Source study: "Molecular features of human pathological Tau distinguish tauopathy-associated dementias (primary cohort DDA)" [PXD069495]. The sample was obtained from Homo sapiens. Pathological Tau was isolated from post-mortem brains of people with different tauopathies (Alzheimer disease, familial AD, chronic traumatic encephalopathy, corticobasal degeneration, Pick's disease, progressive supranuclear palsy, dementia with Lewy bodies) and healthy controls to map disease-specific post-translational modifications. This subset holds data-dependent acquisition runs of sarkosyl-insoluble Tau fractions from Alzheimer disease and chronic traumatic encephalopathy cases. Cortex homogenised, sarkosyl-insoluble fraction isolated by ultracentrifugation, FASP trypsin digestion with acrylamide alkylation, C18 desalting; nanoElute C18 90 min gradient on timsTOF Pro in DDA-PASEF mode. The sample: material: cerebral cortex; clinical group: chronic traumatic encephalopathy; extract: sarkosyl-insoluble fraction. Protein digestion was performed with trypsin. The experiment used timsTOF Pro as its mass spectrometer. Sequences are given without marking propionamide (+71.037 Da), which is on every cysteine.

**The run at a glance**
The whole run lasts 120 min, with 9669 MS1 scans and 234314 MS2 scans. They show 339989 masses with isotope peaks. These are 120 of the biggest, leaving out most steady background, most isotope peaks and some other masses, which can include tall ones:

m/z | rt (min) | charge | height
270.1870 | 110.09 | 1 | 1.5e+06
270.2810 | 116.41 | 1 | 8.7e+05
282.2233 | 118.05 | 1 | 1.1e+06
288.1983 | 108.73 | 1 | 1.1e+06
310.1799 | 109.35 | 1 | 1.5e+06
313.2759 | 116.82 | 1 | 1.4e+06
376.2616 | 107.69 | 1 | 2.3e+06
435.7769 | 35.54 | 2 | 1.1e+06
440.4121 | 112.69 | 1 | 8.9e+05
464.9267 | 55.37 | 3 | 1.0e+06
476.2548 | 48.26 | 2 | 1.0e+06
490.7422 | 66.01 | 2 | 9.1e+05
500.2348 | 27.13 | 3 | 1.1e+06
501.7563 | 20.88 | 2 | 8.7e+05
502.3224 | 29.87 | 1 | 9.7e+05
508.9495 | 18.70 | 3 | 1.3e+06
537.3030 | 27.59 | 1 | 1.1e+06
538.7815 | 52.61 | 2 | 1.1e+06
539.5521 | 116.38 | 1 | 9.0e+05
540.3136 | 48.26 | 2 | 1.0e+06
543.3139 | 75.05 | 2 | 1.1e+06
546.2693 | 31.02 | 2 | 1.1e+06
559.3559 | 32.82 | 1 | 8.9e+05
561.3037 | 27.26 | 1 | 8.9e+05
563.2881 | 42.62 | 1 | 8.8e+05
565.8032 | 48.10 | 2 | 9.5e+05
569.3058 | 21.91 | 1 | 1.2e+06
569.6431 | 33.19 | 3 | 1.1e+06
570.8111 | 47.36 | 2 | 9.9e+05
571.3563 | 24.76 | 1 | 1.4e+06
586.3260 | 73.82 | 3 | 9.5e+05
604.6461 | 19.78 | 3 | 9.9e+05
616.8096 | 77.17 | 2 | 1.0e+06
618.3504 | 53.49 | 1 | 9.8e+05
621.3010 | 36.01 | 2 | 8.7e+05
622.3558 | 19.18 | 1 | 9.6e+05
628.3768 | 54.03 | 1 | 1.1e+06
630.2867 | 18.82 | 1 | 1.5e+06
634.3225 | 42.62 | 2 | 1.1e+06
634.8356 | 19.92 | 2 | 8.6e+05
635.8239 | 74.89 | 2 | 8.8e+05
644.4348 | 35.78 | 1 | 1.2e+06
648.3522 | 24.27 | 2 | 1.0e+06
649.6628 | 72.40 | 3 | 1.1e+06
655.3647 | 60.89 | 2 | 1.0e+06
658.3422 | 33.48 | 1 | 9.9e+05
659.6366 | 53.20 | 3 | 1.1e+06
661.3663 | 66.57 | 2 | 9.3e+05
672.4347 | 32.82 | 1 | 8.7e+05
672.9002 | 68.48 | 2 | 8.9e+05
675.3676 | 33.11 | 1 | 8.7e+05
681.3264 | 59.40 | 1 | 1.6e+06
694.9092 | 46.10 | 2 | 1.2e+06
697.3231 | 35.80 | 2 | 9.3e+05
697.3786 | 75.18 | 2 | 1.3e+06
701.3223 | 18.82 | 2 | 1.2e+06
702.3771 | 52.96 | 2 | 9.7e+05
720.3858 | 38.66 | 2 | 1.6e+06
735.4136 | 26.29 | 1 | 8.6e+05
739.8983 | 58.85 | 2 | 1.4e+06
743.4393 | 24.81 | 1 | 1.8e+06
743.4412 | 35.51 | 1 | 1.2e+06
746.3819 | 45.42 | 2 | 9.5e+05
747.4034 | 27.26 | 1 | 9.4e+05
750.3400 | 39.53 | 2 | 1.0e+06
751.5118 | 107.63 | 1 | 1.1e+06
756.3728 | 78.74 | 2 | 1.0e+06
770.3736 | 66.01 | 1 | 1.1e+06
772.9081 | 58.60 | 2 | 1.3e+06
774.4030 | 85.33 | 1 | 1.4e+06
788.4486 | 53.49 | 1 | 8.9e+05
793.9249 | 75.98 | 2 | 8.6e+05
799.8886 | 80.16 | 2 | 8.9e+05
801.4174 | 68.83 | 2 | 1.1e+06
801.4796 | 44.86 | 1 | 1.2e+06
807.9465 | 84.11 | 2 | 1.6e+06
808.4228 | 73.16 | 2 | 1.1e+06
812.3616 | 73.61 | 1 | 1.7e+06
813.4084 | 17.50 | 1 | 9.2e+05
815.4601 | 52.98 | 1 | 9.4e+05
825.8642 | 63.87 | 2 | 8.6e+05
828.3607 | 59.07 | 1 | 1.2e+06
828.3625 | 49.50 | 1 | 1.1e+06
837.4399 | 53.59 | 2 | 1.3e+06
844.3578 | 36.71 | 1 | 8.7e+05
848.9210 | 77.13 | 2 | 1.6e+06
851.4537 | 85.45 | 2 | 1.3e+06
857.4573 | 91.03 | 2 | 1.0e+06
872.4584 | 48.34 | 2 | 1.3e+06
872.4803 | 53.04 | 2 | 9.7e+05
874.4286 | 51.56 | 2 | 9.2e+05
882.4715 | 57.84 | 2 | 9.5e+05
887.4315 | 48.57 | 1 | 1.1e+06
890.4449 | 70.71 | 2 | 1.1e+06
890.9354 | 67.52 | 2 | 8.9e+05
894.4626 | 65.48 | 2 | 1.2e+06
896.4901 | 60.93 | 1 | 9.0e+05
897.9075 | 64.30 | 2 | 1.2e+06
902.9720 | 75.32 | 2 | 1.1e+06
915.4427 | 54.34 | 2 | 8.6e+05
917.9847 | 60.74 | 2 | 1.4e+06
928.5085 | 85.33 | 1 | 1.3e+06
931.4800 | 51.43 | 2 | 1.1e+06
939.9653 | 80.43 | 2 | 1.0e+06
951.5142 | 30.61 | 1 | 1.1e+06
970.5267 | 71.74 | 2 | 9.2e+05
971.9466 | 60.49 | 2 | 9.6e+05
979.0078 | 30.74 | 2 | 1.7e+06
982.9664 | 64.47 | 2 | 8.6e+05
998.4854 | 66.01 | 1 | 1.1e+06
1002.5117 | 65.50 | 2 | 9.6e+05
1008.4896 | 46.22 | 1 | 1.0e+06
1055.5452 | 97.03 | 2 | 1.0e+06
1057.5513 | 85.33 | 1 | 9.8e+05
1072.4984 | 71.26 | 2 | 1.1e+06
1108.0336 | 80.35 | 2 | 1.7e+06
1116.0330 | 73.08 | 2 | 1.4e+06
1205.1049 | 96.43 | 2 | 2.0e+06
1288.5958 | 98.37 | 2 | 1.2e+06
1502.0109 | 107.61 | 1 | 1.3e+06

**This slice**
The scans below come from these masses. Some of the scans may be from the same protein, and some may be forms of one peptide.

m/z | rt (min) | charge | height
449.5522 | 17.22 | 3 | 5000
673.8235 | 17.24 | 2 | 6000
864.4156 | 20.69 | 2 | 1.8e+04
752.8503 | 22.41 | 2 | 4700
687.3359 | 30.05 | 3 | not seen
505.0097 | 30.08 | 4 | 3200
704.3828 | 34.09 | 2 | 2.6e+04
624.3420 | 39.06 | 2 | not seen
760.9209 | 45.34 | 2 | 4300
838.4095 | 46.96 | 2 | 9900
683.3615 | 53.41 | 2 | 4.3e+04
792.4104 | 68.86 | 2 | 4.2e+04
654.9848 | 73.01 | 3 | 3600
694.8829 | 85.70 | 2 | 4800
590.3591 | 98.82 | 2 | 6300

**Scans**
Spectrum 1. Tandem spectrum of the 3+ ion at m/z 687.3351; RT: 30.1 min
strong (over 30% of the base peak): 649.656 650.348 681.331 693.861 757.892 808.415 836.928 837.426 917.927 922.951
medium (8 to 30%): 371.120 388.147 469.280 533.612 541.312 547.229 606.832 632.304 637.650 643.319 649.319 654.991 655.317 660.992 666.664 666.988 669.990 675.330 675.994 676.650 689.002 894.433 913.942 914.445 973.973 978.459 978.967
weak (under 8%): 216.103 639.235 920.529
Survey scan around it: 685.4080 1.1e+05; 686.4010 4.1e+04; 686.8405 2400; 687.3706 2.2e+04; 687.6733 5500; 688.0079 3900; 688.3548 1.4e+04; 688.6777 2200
First choice: NTGN(+0.98)GTQSSMGSPLTRPTPR
Confidence: near certain, 98%
Peak identities: y8^2+ 469.280, y10^2+ 541.312, y11^2+ 606.832, y12^2+ 650.348, y13^2+ 693.861, y14^2+ 757.892, y15^2+ 808.415, y16^2+ 836.928, y17^2+ 894.433, y18^2+ 922.951, y19^3+ 649.319, b4 388.147, y8-NH3 920.529, y18-H2O^2+ 913.942, y18-NH3^2+ 914.445, b4-NH3 371.120, p-H2O^3+ 681.331, y16^2+ iso1 837.426

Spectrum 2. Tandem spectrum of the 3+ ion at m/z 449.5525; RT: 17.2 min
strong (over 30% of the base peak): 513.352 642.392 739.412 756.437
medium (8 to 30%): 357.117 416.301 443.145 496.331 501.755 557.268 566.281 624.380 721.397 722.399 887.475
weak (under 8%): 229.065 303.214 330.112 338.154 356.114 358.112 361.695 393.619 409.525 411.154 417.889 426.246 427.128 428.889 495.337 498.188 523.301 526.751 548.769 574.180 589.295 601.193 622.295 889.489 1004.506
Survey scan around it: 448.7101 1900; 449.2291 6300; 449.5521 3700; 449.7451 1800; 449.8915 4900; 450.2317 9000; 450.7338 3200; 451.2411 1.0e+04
First choice: SQEDMNEPLKR
Confidence: near certain, 98%
Peak identities: y2 303.214, y3 416.301, y4 513.352, y5 642.392, y6 756.437, y7 887.475, y8^2+ 501.755, y9^2+ 566.281, y4-H2O 495.337, y4-NH3 496.331, y5-H2O 624.380, y6-NH3 739.412, y9-H2O^2+ 557.268, b4-NH3 443.145, b5-NH3 574.180

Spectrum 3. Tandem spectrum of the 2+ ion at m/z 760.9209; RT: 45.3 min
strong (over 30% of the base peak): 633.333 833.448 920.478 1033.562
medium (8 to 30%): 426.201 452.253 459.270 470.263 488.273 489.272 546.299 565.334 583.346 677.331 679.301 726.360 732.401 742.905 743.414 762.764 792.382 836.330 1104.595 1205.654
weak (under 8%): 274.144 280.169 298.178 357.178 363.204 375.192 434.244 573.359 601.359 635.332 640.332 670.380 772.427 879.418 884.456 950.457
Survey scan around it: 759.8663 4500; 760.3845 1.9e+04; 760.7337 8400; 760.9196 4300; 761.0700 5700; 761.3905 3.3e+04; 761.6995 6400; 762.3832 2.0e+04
First choice: LTTTALSTVSSGVQR
Confidence: near certain, 99%
Peak identities: y4 459.270, y5 546.299, y6 633.333, y7 732.401, y8 833.448, y9 920.478, y10 1033.562, y11 1104.595, y12 1205.654, b5 488.273, b6 601.359, b3-H2O 298.178, b5-H2O 470.263, b6-H2O 583.346, b7-H2O 670.380, a6 573.359

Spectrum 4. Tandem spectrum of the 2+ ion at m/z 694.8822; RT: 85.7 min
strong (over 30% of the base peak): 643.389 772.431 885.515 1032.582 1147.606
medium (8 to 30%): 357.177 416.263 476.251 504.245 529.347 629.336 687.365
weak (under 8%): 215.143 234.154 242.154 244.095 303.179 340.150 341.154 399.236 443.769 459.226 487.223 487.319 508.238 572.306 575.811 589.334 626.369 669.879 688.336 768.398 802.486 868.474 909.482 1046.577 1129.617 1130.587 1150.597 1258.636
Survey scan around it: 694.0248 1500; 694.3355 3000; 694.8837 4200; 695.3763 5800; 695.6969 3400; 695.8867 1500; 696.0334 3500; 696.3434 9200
First choice: LQDFIENLLQR
Confidence: near certain, 99%
Peak identities: y2 303.179, y3 416.263, y4 529.347, y5 643.389, y6 772.431, y7 885.515, y8 1032.582, y9 1147.606, b3 357.177, b4 504.245, y3-NH3 399.236, y5-NH3 626.369, y9-NH3 1130.587, y10-NH3 1258.636, y10-H2O^2+ 629.336, b3-NH3 340.150, b4-NH3 487.223, a4 476.251, int(QD) 244.095

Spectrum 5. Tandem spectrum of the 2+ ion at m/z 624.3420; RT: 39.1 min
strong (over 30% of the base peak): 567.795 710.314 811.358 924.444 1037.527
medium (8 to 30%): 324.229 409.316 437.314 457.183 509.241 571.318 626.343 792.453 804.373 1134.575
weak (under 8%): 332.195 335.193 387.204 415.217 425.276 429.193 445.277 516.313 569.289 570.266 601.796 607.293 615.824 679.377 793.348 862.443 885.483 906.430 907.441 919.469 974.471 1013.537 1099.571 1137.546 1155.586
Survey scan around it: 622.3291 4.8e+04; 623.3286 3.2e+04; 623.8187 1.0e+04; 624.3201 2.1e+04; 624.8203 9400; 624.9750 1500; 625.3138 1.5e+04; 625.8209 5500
First choice: IPLITSNCTSK
Confidence: near certain, 99%
Peak identities: y3 335.193, y4 509.241, y6 710.314, y7 811.358, y8 924.444, y9 1037.527, y10 1134.575, y10^2+ 567.795, b3 324.229, b4 437.314, y7-H2O 793.348, y8-H2O 906.430, a4 409.316, p-NH3^2+ 615.824, int(PLIT) 425.276

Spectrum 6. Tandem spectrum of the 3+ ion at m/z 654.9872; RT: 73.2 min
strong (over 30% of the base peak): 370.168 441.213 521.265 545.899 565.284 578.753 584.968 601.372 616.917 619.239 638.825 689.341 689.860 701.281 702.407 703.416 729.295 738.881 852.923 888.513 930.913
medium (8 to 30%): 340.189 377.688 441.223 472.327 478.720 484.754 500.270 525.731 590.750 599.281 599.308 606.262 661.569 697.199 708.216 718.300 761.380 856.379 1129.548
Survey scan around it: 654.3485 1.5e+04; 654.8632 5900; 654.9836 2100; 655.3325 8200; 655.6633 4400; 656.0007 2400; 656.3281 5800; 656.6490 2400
First choice: EEEVVTFNHFLEAAAEK
Confidence: very likely, 90%
Peak identities: y10 1129.548, y10^2+ 565.284, y11^2+ 638.825, y12^2+ 689.341, y13^2+ 738.881, y15^2+ 852.923

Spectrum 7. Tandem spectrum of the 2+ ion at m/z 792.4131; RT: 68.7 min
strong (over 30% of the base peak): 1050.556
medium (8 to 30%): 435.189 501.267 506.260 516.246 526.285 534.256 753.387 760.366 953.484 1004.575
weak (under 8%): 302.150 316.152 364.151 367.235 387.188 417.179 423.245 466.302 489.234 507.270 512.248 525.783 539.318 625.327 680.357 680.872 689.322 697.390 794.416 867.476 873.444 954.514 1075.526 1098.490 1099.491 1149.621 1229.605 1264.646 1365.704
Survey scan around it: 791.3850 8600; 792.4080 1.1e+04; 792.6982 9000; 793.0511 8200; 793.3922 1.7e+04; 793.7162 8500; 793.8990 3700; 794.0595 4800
First choice: AFTDVPSIQIYSSR
Confidence: near certain, 99%
Peak identities: y4 512.248, y5 625.327, y6 753.387, y9 1050.556, y9^2+ 525.783, y10 1149.621, y11 1264.646, y12 1365.704, b4 435.189, b5 534.256, b3-H2O 302.150, b4-H2O 417.179, b5-H2O 516.246, a5 506.260, int(TDV) 316.152, int(FTD) 364.151, int(PSIQI) 539.318

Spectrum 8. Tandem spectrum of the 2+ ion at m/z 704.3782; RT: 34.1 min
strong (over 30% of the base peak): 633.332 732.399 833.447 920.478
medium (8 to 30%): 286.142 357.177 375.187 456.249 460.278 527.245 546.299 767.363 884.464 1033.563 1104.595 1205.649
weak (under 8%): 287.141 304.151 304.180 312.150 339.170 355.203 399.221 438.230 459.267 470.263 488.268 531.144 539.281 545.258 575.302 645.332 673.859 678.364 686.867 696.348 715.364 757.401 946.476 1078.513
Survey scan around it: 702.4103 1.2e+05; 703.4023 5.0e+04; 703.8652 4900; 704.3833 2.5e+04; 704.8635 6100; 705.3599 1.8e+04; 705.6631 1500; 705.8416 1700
Compared with scan 3, this peptide measures about 113.09 Da lighter. Recurring here: that scan's y5, y6, y7, y8, y9, y10, y11 and y12. Moved by the same mass: scan 3's b5 to 375.187 (b4 here), b6 to 488.268 (b5 here).
First choice: TTTALSTVSSGVQR
Confidence: near certain, 99%
Peak identities: y4 459.267, y5 546.299, y6 633.332, y7 732.399, y8 833.447, y9 920.478, y10 1033.563, y11 1104.595, y12 1205.649, b3 304.151, b4 375.187, b5 488.268, b6 575.302, y13-NH3^2+ 645.332, b3-H2O 286.142, b4-H2O 357.177, b5-H2O 470.263, b8-H2O 757.401, a5 460.278

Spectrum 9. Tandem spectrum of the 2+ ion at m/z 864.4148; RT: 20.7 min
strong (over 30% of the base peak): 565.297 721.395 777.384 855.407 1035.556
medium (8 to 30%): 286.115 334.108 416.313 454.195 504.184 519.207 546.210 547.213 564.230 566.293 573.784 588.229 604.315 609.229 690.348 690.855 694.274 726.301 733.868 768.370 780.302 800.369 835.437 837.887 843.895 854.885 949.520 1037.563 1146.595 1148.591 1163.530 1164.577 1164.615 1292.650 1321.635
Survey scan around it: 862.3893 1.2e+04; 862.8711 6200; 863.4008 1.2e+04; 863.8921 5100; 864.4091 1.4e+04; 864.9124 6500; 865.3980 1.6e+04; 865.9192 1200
First choice: SSSSSQESLNRPFSSK
Confidence: near certain, 99%
Peak identities: y5 565.297, y6 721.395, y7 835.437, y9 1035.556, y10 1164.615, y11 1292.650, y12^2+ 690.348, y13^2+ 733.868, y14^2+ 777.384, b6 564.230, b8 780.302, b11 1163.530, y10-H2O 1146.595, y14-H2O^2+ 768.370, b6-H2O 546.210, p-H2O^2+ 855.407, y12^2+ iso1 690.855

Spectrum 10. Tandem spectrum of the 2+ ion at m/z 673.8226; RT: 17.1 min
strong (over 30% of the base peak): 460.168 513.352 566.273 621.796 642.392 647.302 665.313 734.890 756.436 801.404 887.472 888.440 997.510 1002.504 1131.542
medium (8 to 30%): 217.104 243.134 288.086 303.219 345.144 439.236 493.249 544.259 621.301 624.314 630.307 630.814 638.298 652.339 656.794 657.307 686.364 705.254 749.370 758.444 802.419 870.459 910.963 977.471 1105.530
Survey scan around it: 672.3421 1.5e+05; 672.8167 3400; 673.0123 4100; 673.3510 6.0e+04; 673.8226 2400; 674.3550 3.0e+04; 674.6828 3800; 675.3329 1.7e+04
Same neutral mass as scan 2, in a different charge state and at about the same time. The peaks in common include scan 2's y2, y4, y5, y6, y7 and y9^2+.
First choice: SQEDMNEPLKR
Confidence: near certain, 99%
Peak identities: y2 303.219, y4 513.352, y5 642.392, y6 756.436, y7 887.472, y8 1002.504, y9 1131.542, y9^2+ 566.273, y10^2+ 630.307, b3 345.144, b4 460.168, b6 705.254, y7-NH3 870.459, y8-NH3^2+ 493.249, y10-H2O^2+ 621.301, y10-NH3^2+ 621.796, p-NH3^2+ 665.313, y10^2+ iso1 630.814

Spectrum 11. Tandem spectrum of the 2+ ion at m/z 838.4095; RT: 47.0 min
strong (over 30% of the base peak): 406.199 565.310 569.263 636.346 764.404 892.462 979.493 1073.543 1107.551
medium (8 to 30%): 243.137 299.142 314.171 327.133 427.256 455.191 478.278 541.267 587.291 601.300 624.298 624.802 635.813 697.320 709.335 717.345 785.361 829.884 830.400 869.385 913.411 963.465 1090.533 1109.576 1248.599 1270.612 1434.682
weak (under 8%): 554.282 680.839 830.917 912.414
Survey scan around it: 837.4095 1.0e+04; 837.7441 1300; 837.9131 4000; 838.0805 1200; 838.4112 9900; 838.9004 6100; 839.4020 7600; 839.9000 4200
First choice: LEYYQSQQASGFVR
Confidence: near certain, 99%
Peak identities: y4 478.278, y5 565.310, y6 636.346, y7 764.404, y8 892.462, y9 979.493, y10 1107.551, y10^2+ 554.282, y11 1270.612, y11^2+ 635.813, y12^2+ 717.345, b2 243.137, b3 406.199, b4 569.263, b5 697.320, b7 912.414, y10-NH3 1090.533, a4 541.267, p-NH3^2+ 829.884, int(YY-CO) 299.142, int(YY) 327.133, int(YYQ) 455.191

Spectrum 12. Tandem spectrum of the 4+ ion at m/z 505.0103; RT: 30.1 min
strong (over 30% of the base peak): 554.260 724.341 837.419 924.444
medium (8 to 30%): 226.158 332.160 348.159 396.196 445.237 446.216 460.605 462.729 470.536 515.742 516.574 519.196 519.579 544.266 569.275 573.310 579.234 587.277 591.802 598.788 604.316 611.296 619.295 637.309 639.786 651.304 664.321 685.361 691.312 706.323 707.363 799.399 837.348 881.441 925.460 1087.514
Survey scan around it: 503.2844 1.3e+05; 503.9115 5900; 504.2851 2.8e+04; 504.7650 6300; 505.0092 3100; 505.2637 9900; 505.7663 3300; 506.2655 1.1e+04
First choice: QKPSYVNLYSISHEHSK
Confidence: very likely, 90%
Peak identities: y5 637.309, y6 724.341, y7 837.419, y8 924.444, y8^2+ 462.729, y9 1087.514, y9^2+ 544.266, y12^2+ 707.363, b5 604.316, y5-H2O 619.295, y6-H2O 706.323, y10-H2O^2+ 591.802, b5-NH3 587.277, b6-H2O 685.361, b7-H2O 799.399, int(KP) 226.158, int(PSY) 348.159

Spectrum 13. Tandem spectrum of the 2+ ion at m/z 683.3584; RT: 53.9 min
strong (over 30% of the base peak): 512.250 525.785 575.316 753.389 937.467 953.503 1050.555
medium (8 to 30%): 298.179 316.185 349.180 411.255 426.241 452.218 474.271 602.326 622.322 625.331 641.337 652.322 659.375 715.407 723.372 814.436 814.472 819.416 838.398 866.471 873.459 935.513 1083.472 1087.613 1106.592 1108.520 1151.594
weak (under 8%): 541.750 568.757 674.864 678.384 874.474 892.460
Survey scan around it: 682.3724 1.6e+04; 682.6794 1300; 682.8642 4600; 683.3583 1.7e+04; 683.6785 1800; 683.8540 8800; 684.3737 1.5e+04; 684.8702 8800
Compared with scan 7, the neutral mass is about 218.11 Da lighter. Shared peaks include that scan's y4, y5, y6, y9 and y9^2+.
First choice: TDVPSIQIYSSR
Confidence: near certain, 99%
Peak identities: y3 349.180, y4 512.250, y5 625.331, y6 753.389, y7 866.471, y8 953.503, y9 1050.555, y9^2+ 525.785, y10^2+ 575.316, b7-H2O 723.372

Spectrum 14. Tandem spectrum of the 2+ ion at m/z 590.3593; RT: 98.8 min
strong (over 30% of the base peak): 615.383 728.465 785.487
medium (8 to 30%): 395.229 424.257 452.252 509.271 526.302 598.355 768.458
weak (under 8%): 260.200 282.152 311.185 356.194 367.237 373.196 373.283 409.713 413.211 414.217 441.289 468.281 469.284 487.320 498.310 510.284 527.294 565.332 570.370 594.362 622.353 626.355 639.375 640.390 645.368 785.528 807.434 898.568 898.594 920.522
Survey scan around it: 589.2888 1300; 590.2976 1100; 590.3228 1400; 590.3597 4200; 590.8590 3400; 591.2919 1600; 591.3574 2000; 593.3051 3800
First choice: (-18.01)-EGLLGLQNLLK
Confidence: likely, 75%
Peak identities: y2 260.200, y3 373.283, y4 487.320, y5 615.383, y6 728.465, y7 785.487, y8 898.568, b4 395.229, b5 452.252, b6 565.332, b8 807.434, b9 920.522, y5-NH3 598.355, y7-NH3 768.458, a4 367.237, a5 424.257, int(LQN) 356.194

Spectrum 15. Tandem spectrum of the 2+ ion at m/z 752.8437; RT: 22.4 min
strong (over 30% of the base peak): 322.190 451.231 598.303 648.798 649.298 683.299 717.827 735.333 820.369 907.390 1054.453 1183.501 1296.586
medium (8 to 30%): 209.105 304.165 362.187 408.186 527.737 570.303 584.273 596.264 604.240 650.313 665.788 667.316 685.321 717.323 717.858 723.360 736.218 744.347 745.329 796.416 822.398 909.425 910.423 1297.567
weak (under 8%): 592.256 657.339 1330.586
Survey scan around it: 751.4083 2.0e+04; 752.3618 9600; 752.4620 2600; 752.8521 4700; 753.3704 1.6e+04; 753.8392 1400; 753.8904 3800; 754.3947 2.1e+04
First choice: AHLEFSHSYEER
Confidence: near certain, 99%
Peak identities: y2 304.165, y4 596.264, y5 683.299, y6 820.369, y7 907.390, y8 1054.453, y8^2+ 527.737, y9 1183.501, y9^2+ 592.256, y10 1296.586, y10^2+ 648.798, y11^2+ 717.323, b2 209.105, b3 322.190, b4 451.231, b5 598.303, b6 685.321, b7 822.398, b8 909.425, b11 1330.586, b11^2+ 665.788, b6-H2O 667.316, a5 570.303, a6 657.339, y10^2+ iso1 649.298

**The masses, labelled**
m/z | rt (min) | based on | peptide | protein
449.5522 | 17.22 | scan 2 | SQEDMNEPLKR | CLASP2
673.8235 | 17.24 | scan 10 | SQEDMNEPLKR | CLASP2
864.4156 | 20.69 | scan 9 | SSSSSQESLNRPFSSK | CLASP2
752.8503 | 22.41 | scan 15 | AHLEFSHSYEER | ZNF365
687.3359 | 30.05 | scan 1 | NTGN(+0.98)GTQSSMGSPLTRPTPR | CLASP2
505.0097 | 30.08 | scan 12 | QKPSYVNLYSISHEHSK | ZNF365
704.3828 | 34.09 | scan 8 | TTTALSTVSSGVQR | CLASP2
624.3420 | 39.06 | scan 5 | IPLITSNCTSK | CLASP2
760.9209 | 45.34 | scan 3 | LTTTALSTVSSGVQR | CLASP2
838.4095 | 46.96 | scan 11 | LEYYQSQQASGFVR | ZNF365
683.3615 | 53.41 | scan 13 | TDVPSIQIYSSR | CLASP2
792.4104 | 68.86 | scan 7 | AFTDVPSIQIYSSR | CLASP2
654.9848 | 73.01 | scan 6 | EEEVVTFNHFLEAAAEK | ZNF365
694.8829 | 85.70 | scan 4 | LQDFIENLLQR | ZNF365
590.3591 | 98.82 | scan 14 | (-18.01)-EGLLGLQNLLK (uncertain) | CLASP2 (or a close relative), if the peptide is right

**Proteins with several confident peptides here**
- Scans 1, 2, 3, 5, 7, 8, 9, 10 and 13: 8 peptides of CLIP-associating protein 2 (CLASP2, O75122). These scans cover residues 73-86, 214-224, 323-338, 468-482, 881-900 and 955-965 of its 1294 residues. Scan 14 may belong here too.
- Scans 4, 6, 11, 12 and 15: 5 peptides of Protein ZNF365 (ZNF365, Q70YC5). These scans cover residues 45-56, 94-110, 247-263, 271-281 and 289-302 of its 407 residues.